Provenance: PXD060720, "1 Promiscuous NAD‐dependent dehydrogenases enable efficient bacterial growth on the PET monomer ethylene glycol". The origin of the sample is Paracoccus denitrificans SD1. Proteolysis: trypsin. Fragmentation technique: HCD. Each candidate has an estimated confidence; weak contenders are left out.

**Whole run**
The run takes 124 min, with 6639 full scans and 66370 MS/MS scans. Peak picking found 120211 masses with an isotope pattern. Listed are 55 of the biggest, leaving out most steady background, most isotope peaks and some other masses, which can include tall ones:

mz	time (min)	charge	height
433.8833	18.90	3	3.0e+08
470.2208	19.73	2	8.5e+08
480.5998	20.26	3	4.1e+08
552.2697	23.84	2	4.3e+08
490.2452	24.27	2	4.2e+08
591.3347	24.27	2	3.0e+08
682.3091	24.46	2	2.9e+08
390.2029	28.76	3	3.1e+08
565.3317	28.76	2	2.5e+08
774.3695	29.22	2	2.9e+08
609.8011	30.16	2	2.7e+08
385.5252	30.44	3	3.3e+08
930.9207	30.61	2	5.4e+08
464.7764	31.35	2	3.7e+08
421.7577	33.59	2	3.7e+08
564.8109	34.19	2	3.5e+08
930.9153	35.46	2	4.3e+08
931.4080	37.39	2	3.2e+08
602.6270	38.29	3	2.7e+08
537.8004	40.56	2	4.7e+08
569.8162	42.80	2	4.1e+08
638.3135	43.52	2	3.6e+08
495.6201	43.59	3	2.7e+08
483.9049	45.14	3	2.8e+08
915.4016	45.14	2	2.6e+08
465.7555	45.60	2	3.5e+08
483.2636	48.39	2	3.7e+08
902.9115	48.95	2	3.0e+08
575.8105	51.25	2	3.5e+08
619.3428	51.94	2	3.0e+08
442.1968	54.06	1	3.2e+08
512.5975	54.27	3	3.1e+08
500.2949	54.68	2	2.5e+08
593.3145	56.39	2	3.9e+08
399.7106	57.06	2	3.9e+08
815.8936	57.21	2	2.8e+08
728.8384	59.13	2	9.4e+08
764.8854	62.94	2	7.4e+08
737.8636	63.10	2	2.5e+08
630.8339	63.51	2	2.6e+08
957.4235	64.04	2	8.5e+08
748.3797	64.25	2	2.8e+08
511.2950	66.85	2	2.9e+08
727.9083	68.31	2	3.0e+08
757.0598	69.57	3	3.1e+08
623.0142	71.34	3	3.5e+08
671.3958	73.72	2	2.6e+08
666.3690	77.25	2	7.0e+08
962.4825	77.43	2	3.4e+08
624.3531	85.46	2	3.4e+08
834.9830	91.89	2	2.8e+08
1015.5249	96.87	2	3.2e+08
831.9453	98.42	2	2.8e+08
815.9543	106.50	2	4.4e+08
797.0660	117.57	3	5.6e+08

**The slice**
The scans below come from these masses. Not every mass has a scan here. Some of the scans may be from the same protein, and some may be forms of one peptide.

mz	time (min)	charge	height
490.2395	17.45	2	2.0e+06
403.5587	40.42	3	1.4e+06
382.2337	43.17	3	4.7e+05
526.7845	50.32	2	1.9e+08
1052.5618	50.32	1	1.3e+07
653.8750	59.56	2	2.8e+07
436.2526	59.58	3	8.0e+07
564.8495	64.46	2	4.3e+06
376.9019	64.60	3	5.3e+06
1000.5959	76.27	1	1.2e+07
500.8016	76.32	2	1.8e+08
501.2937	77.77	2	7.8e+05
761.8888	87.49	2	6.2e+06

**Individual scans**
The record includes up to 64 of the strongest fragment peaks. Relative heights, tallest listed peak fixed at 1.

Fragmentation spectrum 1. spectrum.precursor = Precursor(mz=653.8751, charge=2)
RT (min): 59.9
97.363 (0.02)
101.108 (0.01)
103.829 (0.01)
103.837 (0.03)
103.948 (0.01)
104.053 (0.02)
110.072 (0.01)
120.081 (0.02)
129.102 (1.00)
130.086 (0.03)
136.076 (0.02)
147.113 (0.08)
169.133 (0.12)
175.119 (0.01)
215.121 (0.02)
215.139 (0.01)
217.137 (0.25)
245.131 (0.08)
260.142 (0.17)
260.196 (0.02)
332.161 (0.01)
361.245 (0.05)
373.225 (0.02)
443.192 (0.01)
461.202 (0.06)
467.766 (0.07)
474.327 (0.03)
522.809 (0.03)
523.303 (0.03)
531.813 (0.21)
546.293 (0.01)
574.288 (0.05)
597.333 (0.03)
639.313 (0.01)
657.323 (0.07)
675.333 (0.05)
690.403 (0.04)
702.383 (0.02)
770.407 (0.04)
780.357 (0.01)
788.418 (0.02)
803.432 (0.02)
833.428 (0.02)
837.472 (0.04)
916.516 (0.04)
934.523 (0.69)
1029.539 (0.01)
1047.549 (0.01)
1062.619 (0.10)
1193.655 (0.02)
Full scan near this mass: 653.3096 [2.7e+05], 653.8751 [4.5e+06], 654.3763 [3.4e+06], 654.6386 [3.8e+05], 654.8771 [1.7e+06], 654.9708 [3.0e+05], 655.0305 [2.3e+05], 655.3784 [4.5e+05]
Peptide candidates: {"IMKPFSEITIK": "near certain, 99%"}
Source protein: Large ribosomal subunit protein uL22 (rplV, A1B032)
Interpreted peaks: 101.108 immonium K, 104.053 immonium M, 120.081 immonium F, 129.102 y1-H2O+, 130.086 y1-NH3+, 147.113 y1+, 215.139 internal-IT, 217.137 a2+, 245.131 b2+, 260.142 internal-MK, 260.196 y2+, 332.161 internal-PFS, 361.245 y3+, 373.225 b3+, 461.202 internal-PFSE, 467.766 y8++, 474.327 y4+, 522.809 y9-H2O++, 523.303 y9-NH3++, 531.813 y9++, 574.288 internal-PFSEI, 597.333 y10++, 675.333 internal-PFSEIT, 690.403 y6+, 833.428 b7+, 837.472 y7+, 916.516 y8-H2O+, 934.523 y8+, 1029.539 b9-H2O+, 1047.549 b9+, 1062.619 y9+, 1193.655 y10+

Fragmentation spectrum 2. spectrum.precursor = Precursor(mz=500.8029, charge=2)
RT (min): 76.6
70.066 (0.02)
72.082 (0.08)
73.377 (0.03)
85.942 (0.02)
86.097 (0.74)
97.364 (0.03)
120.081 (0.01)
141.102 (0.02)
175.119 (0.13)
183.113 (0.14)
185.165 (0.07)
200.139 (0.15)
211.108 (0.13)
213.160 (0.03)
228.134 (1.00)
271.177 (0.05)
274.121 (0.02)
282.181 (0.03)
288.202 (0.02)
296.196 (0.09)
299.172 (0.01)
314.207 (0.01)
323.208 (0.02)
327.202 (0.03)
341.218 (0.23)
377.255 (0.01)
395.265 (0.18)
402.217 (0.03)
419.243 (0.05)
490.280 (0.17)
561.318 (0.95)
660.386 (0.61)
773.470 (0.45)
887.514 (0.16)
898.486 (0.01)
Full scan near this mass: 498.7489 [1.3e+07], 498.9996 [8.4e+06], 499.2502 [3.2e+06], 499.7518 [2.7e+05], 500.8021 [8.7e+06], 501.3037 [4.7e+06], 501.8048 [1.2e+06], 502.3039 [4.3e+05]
Peptide candidates: {"LNLVAAMIR": "near certain, 99%"}
Source protein: Large ribosomal subunit protein uL22 (rplV, A1B032)
Interpreted peaks: 72.082 immonium V, 86.097 immonium L/I, 175.119 y1+, 185.165 internal-LV-CO, 200.139 a2+, 211.108 b2-NH3+, 213.160 internal-LV, 228.134 b2+, 271.177 y2-NH3+, 274.121 internal-AAM, 288.202 y2+, 323.208 b3-H2O+, 327.202 internal-NLV, 341.218 b3+, 402.217 y3-NH3+, 419.243 y3+, 490.280 y4+, 561.318 y5+, 660.386 y6+, 773.470 y7+, 887.514 y8+

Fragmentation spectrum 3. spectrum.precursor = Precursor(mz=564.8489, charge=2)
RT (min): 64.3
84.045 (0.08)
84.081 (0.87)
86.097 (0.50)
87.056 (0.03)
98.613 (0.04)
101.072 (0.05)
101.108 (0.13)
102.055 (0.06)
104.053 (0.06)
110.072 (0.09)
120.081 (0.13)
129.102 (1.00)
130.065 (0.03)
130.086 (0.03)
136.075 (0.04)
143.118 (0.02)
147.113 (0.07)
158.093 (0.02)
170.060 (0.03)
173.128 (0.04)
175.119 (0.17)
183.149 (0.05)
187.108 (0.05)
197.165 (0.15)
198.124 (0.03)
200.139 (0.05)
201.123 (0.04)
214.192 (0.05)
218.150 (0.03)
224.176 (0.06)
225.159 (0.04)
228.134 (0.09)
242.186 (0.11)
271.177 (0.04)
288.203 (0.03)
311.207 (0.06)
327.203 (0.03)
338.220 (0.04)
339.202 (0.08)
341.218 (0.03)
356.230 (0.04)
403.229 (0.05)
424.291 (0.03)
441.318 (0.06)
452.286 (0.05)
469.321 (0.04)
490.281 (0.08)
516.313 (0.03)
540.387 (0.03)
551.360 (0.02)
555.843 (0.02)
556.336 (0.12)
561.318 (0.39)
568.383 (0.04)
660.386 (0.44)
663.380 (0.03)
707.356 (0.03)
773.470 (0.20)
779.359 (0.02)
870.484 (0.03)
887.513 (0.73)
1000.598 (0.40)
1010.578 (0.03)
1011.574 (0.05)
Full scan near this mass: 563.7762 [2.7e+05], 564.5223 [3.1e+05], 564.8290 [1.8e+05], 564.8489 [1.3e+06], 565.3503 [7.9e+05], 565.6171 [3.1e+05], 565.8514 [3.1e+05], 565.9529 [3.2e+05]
Against scan 2, this peptide measures about 128.09 Da heavier. Shared peaks include scan 2's y1+, y2+, y4+, y5+, y6+, y7+ and y8+. Moved by the same mass: that scan's b2+ to 356.230 (b3+ here).
Peptide candidates: {"KLNLVAAMIR": "near certain, 99%"}
Source protein: Large ribosomal subunit protein uL22 (rplV, A1B032)
Interpreted peaks: 84.081 immonium K-NH3, 86.097 immonium L/I, 87.056 immonium N, 101.108 a1+, 104.053 immonium M, 158.093 y1-NH3+, 175.119 y1+, 200.139 internal-LN-CO, 214.192 a2+, 224.176 b2-H2O+, 225.159 b2-NH3+, 228.134 internal-LN, 242.186 b2+, 271.177 y2-NH3+, 288.203 y2+, 311.207 b6-H2O++, 327.203 internal-NLV, 338.220 b3-H2O+, 339.202 b3-NH3+, 341.218 internal-LNL, 356.230 b3+, 452.286 b4-NH3+, 490.281 y4+, 540.387 a5+, 551.360 b5-NH3+, 555.843 precursor-H2O++, 556.336 precursor-NH3++, 561.318 y5+, 568.383 b5+, 660.386 y6+, 773.470 y7+, 870.484 y8-NH3+, 887.513 y8+, 1000.598 y9+

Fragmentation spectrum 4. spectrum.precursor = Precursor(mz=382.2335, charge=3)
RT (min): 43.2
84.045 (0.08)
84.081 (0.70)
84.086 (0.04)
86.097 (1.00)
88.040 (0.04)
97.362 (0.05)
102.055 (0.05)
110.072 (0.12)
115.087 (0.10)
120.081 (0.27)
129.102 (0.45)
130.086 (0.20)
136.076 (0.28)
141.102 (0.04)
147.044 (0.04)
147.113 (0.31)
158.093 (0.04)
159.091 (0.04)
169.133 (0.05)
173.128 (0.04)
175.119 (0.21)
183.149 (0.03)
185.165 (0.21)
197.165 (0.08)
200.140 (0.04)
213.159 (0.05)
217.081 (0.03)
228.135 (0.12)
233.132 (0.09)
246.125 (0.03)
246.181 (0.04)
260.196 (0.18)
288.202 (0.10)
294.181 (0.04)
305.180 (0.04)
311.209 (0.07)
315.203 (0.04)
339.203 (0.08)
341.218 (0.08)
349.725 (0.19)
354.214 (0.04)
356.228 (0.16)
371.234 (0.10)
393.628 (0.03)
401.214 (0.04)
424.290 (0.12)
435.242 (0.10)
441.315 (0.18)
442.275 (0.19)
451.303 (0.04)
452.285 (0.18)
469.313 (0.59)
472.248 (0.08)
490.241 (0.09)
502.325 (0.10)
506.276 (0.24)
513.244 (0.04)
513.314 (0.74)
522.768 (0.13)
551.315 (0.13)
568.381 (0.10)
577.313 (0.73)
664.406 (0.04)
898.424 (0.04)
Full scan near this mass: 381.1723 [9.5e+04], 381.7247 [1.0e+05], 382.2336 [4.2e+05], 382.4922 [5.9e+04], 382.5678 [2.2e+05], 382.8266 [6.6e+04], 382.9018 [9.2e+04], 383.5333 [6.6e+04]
Compared with scan 3, this peptide measures about 16.00 Da heavier. Shared peaks include scan 3's b3+, b5+, y1+ and y2+. Moved by the same mass: that scan's y4+ to 506.276, y5+ to 577.313.
Peptide candidates: {"KLNLVAAM[+15.9949]IR": "near certain, 99%"}
Source protein: Large ribosomal subunit protein uL22 (rplV, A1B032)
Interpreted peaks: 84.081 immonium K-NH3, 86.097 immonium L/I, 158.093 y1-NH3+, 175.119 y1+, 288.202 y2+, 311.209 b6-H2O++, 339.203 b3-NH3+, 341.218 internal-LNL, 356.228 b3+, 435.242 y3+, 441.315 a4+, 442.275 y4-CH4SO+, 451.303 b4-H2O+, 452.285 b4-NH3+, 469.313 b4+, 506.276 y4+, 513.314 y5-CH4SO+, 568.381 b5+, 577.313 y5+

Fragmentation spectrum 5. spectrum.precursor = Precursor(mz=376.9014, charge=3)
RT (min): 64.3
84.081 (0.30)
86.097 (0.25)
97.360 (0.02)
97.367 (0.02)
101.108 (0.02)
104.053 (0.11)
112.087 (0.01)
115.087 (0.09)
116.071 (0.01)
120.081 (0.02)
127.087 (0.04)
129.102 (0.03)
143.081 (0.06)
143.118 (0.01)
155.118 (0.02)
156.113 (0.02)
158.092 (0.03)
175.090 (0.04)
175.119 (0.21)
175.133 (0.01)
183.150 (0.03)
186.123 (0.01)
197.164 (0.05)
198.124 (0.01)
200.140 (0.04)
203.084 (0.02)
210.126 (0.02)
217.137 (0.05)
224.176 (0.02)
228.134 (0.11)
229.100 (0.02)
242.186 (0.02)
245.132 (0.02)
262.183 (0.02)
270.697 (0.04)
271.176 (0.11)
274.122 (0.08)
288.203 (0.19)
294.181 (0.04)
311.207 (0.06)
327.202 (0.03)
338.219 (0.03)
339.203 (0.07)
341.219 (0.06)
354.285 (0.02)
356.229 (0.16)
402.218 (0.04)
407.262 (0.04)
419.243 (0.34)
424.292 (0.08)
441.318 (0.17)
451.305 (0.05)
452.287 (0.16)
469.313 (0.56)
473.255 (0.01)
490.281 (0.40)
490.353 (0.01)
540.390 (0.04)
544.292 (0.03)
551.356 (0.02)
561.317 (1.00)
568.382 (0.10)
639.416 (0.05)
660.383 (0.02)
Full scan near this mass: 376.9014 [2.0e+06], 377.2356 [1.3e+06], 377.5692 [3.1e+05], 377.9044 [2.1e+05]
The same neutral mass as scan 3, at another charge and at about the same time. Shared peaks include scan 3's b2+, b3+, b5+, y1+, y2+, y4+, y5+ and y6+.
Peptide candidates: {"KLNLVAAMIR": "near certain, 99%"}
Source protein: Large ribosomal subunit protein uL22 (rplV, A1B032)
Interpreted peaks: 84.081 immonium K-NH3, 86.097 immonium L/I, 101.108 a1+, 104.053 immonium M, 112.087 immonium R-NH3, 115.087 internal-AA-CO, 143.081 internal-AA, 158.092 y1-NH3+, 175.090 internal-AM-CO, 175.119 y1+, 200.140 internal-LN-CO, 203.084 internal-AM, 210.126 y3++, 217.137 internal-MI-CO, 224.176 b2-H2O+, 228.134 internal-LN, 242.186 b2+, 245.132 internal-MI, 271.176 y2-NH3+, 274.122 internal-AAM, 288.203 y2+, 311.207 b6-H2O++, 327.202 internal-NLV, 338.219 b3-H2O+, 339.203 b3-NH3+, 341.219 internal-LNL, 356.229 b3+, 402.218 y3-NH3+, 419.243 y3+, 441.318 a4+, 451.305 b4-H2O+, 452.287 b4-NH3+, 469.313 b4+, 473.255 y4-NH3+, 490.281 y4+, 540.390 a5+, 544.292 y5-NH3+, 551.356 b5-NH3+, 561.317 y5+, 568.382 b5+, 639.416 b6+, 660.383 y6+

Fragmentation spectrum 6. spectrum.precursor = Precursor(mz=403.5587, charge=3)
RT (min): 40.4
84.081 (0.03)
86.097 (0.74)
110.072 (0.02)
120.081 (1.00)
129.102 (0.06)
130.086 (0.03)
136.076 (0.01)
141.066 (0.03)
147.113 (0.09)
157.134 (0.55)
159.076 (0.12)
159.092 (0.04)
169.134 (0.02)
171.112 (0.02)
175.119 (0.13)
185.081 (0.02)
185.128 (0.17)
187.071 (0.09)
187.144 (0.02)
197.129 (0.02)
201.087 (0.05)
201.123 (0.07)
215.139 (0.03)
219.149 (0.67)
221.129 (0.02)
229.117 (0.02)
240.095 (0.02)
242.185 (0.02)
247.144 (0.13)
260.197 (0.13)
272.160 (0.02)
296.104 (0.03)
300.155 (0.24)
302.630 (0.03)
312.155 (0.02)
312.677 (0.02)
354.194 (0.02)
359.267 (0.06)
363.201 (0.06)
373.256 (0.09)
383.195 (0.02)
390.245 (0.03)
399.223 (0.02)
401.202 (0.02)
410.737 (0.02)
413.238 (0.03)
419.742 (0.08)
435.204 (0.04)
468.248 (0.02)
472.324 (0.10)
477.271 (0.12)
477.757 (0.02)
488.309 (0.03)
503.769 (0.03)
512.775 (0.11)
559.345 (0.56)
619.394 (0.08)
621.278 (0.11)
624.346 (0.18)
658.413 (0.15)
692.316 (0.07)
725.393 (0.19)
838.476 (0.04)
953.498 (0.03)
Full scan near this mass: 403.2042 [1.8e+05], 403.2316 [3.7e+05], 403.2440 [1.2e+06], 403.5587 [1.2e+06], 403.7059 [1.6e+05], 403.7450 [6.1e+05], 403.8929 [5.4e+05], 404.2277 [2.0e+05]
Peptide candidates: {"ALADLTFSSKR": "near certain, 99%"}
Source protein: Large ribosomal subunit protein uL22 (rplV, A1B032)
Interpreted peaks: 84.081 immonium K-NH3, 86.097 immonium L/I, 120.081 immonium F, 157.134 a2+, 159.076 internal-AD-CO, 175.119 y1+, 185.128 b2+, 187.071 internal-AD, 187.144 internal-LT-CO, 197.129 internal-LT-H2O, 201.123 internal-DL-CO, 215.139 internal-LT, 229.117 internal-DL, 300.155 internal-LAD, 312.677 y5++, 354.194 y6-H2O++, 363.201 y6++, 390.245 y3+, 401.202 internal-ADLT, 410.737 y7-H2O++, 413.238 internal-LADL, 419.742 y7++, 468.248 y8-H2O++, 503.769 y9-H2O++, 512.775 y9++, 624.346 y5+, 725.393 y6+, 838.476 y7+, 953.498 y8+
Probable co-eluting peptide: FVAEVLK (2+), giving 147.113 y1+, 247.144 b2+, 260.197 y2+, 359.267 y3+, 488.309 y4+, 559.345 y5+, 658.413 y6+

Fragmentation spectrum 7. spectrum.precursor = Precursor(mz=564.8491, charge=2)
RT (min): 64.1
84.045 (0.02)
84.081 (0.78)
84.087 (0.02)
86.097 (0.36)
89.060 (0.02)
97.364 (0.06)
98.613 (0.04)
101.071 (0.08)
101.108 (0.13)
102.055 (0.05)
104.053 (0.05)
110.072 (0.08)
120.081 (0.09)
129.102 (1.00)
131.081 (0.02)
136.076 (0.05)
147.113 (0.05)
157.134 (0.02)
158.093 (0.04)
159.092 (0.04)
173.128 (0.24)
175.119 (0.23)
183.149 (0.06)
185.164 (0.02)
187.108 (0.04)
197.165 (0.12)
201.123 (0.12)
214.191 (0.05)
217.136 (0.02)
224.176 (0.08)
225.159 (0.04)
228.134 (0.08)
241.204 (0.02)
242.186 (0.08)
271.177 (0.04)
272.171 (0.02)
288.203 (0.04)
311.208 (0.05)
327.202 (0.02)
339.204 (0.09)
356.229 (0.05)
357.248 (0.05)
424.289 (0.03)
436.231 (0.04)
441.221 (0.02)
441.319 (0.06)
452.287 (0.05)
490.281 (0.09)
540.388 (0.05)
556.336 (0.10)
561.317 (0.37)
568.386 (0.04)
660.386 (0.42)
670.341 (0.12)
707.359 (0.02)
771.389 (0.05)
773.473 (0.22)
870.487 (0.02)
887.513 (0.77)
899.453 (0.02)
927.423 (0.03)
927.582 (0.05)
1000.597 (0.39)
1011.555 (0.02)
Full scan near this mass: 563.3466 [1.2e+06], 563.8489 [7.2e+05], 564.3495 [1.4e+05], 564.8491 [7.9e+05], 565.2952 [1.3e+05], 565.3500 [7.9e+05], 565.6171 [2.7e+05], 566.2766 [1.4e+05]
The same precursor as scan 3 and at about the same time. Recurring here: that scan's y1+, y2+, y4+, y5+, y6+, y7+, y8+ and y9+.
Peptide candidates: {"KLNLVAAMIR": "near certain, 99%"}
Source protein: Large ribosomal subunit protein uL22 (rplV, A1B032)
Interpreted peaks: 84.081 immonium K-NH3, 86.097 immonium L/I, 101.108 a1+, 104.053 immonium M, 158.093 y1-NH3+, 175.119 y1+, 214.191 a2+, 224.176 b2-H2O+, 225.159 b2-NH3+, 228.134 internal-LN, 242.186 b2+, 271.177 y2-NH3+, 288.203 y2+, 311.208 b6-H2O++, 327.202 internal-NLV, 339.204 b3-NH3+, 356.229 b3+, 452.287 b4-NH3+, 490.281 y4+, 540.388 a5+, 556.336 precursor-NH3++, 561.317 y5+, 568.386 b5+, 660.386 y6+, 773.473 y7+, 870.487 y8-NH3+, 887.513 y8+, 1000.597 y9+

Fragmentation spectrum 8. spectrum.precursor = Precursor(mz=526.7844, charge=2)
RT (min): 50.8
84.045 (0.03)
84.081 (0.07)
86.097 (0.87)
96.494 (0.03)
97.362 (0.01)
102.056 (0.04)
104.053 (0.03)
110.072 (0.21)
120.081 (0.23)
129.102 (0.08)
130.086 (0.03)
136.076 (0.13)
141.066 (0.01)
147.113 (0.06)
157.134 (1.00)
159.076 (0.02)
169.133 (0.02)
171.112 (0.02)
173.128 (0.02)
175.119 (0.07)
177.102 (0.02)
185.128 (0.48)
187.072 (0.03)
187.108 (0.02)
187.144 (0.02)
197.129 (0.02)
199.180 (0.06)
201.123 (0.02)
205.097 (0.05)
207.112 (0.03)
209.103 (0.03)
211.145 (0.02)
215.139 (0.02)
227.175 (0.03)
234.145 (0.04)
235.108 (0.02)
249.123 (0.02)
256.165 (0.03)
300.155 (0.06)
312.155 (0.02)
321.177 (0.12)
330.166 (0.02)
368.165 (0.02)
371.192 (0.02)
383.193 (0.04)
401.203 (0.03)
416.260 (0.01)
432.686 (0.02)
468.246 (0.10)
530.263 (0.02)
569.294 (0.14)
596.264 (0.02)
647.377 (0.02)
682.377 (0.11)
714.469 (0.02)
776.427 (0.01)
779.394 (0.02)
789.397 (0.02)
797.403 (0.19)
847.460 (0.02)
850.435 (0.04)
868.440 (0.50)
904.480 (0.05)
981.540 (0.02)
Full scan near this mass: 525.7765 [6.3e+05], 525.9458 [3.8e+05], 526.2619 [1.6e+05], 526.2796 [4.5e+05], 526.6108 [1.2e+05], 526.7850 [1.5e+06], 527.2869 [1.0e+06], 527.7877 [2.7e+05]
Compared with scan 6, this peptide measures about 156.10 Da lighter. Shared peaks include that scan's b2+. Shifted by that mass: scan 6's y3+ to 234.145 (y2+ here), y5+ to 468.246 (y4+ here), y6+ to 569.294 (y5+ here), y7+ to 682.377 (y6+ here), y8+ to 797.403 (y7+ here).
Peptide candidates: {"ALADLTFSSK": "near certain, 99%"}
Source protein: Large ribosomal subunit protein uL22 (rplV, A1B032)
Interpreted peaks: 84.081 immonium K-NH3, 86.097 immonium L/I, 120.081 immonium F, 129.102 y1-H2O+, 130.086 y1-NH3+, 147.113 y1+, 157.134 a2+, 159.076 internal-AD-CO, 185.128 b2+, 187.072 internal-AD, 187.144 internal-LT-CO, 197.129 internal-LT-H2O, 207.112 internal-FS-CO, 215.139 internal-LT, 234.145 y2+, 235.108 internal-FS, 249.123 internal-TF, 256.165 b3+, 300.155 internal-LAD, 312.155 internal-DLT-H2O, 321.177 y3+, 330.166 internal-DLT, 371.192 b4+, 401.203 internal-ADLT, 468.246 y4+, 569.294 y5+, 682.377 y6+, 779.394 y7-H2O+, 797.403 y7+, 850.435 y8-H2O+, 868.440 y8+

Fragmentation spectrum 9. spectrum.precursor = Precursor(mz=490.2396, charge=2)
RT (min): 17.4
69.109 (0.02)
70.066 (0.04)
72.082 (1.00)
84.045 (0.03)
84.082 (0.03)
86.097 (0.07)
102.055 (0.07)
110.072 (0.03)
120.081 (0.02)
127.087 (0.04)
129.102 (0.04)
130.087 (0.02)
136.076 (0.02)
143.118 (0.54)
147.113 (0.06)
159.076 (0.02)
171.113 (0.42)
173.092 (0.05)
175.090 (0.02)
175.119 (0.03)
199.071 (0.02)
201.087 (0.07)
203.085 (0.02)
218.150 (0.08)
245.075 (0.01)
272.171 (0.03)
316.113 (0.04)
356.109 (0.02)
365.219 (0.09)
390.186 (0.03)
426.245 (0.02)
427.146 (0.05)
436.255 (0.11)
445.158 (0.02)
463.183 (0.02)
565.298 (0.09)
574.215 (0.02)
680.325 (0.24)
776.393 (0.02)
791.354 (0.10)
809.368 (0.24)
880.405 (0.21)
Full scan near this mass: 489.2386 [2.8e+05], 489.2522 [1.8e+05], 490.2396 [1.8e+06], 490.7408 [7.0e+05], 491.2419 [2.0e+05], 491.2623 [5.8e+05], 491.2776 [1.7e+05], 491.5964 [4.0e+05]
Peptide candidates: {"VAEN[+0.9840]EAFAK": "near certain, 99%"}
Source protein: Large ribosomal subunit protein uL22 (rplV, A1B032)
Interpreted peaks: 72.082 immonium V, 84.045 immonium E-H2O, 84.082 immonium K-NH3, 102.055 immonium E, 120.081 immonium F, 129.102 y1-H2O+, 130.087 y1-NH3+, 143.118 a2+, 147.113 y1+, 171.113 b2+, 173.092 internal-AE-CO, 201.087 internal-AE, 218.150 y2+, 245.075 internal-EN[+0.9840], 316.113 internal-AEN[+0.9840], 365.219 y3+, 436.255 y4+, 445.158 internal-AEN[+0.9840]E, 463.183 internal-N[+0.9840]EAF, 565.298 y5+, 680.325 y6+, 791.354 y7-H2O+, 809.368 y7+, 880.405 y8+

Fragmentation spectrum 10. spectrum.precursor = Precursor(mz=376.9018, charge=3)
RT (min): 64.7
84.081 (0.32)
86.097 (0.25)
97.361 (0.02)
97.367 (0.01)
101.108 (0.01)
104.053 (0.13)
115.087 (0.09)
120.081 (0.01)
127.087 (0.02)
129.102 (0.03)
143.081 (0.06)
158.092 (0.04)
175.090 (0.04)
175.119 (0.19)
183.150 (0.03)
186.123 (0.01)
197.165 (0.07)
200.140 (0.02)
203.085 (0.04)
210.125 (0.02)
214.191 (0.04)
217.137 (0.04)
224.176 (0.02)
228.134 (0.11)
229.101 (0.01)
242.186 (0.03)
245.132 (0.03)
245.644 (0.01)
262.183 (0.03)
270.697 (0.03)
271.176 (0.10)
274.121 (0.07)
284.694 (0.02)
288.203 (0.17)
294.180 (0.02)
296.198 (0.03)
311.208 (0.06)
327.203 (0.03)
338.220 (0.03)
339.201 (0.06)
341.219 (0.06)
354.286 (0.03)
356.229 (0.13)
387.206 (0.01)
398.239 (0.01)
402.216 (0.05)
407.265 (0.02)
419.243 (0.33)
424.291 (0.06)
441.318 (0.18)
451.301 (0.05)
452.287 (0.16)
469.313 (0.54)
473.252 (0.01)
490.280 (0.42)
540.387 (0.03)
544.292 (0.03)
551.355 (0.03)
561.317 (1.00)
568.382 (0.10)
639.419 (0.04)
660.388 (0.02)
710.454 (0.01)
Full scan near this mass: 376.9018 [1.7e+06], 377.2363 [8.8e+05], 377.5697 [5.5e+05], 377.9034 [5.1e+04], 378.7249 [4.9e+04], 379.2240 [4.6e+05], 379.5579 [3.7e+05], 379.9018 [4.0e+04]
The same neutral mass as scan 7, in a different charge state. The peaks in common include scan 7's b2+, b3+, b5+, y1+, y2+, y4+, y5+ and y6+.
Peptide candidates: {"KLNLVAAMIR": "near certain, 99%"}
Source protein: Large ribosomal subunit protein uL22 (rplV, A1B032)
Interpreted peaks: 84.081 immonium K-NH3, 86.097 immonium L/I, 101.108 a1+, 104.053 immonium M, 115.087 internal-AA-CO, 143.081 internal-AA, 158.092 y1-NH3+, 175.090 internal-AM-CO, 175.119 y1+, 200.140 internal-LN-CO, 203.085 internal-AM, 210.125 y3++, 214.191 a2+, 217.137 internal-MI-CO, 224.176 b2-H2O+, 228.134 internal-LN, 242.186 b2+, 245.132 internal-MI, 245.644 y4++, 271.176 y2-NH3+, 274.121 internal-AAM, 284.694 b5++, 288.203 y2+, 311.208 b6-H2O++, 327.203 internal-NLV, 338.220 b3-H2O+, 339.201 b3-NH3+, 341.219 internal-LNL, 356.229 b3+, 387.206 internal-AAMI, 398.239 internal-NLVA, 402.216 y3-NH3+, 419.243 y3+, 441.318 a4+, 451.301 b4-H2O+, 452.287 b4-NH3+, 469.313 b4+, 473.252 y4-NH3+, 490.280 y4+, 540.387 a5+, 544.292 y5-NH3+, 551.355 b5-NH3+, 561.317 y5+, 568.382 b5+, 639.419 b6+, 660.388 y6+, 710.454 b7+

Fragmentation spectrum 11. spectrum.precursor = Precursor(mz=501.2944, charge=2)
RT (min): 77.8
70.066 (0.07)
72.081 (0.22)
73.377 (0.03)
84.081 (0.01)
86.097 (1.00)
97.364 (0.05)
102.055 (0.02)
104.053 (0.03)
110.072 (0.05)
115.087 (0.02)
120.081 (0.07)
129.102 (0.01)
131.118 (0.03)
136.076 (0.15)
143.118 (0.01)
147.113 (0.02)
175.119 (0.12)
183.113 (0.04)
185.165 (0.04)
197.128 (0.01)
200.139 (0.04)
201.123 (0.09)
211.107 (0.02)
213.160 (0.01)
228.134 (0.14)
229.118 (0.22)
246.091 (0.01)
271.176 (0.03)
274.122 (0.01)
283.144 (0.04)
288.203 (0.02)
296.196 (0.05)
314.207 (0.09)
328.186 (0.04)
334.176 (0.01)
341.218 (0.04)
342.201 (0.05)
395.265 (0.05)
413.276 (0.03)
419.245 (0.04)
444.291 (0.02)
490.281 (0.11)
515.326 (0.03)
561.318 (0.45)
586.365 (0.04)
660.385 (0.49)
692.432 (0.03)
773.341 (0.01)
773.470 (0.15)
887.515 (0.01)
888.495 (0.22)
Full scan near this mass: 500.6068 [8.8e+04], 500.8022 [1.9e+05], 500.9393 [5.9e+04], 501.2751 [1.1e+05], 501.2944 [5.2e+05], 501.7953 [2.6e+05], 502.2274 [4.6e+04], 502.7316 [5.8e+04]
Against scan 2, this peptide measures about 0.98 Da heavier. Shared peaks include scan 2's y1+, y2+, y3+, y4+, y5+, y6+ and y7+. Shifted by that mass: that scan's b2+ to 229.118, b3+ to 342.201, y8+ to 888.495.
Peptide candidates: {"LN[+0.9840]LVAAMIR": "near certain, 99%"}
Source protein: Large ribosomal subunit protein uL22 (rplV, A1B032)
Interpreted peaks: 72.081 immonium V, 86.097 immonium L/I, 104.053 immonium M, 175.119 y1+, 185.165 internal-LV-CO, 201.123 a2+, 211.107 b2-H2O+, 213.160 internal-LV, 229.118 b2+, 271.176 y2-NH3+, 274.122 internal-AAM, 288.203 y2+, 314.207 a3+, 328.186 internal-N[+0.9840]LV, 342.201 b3+, 419.245 y3+, 490.281 y4+, 561.318 y5+, 660.385 y6+, 773.470 y7+, 888.495 y8+

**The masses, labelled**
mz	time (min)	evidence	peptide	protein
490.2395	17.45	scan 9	VAEN[+0.9840]EAFAK	rplV
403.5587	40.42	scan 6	ALADLTFSSKR	rplV
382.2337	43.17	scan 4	KLNLVAAM[+15.9949]IR	rplV
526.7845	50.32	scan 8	ALADLTFSSK	rplV
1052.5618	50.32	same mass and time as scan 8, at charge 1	ALADLTFSSK	rplV
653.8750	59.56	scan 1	IMKPFSEITIK	rplV
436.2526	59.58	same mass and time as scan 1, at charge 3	IMKPFSEITIK	rplV
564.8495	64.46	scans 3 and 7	KLNLVAAMIR	rplV
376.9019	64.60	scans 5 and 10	KLNLVAAMIR	rplV
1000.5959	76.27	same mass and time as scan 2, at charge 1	LNLVAAMIR	rplV
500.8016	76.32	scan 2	LNLVAAMIR	rplV
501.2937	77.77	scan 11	LN[+0.9840]LVAAMIR	rplV
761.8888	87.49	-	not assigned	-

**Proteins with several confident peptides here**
- Scans 1, 2, 3, 4, 5, 6, 7, 8, 9, 10 and 11: 6 peptides of Large ribosomal subunit protein uL22 (rplV, A1B032). These scans cover residues 10-18, 28-37, 44-54 and 108-118 of its 126 residues.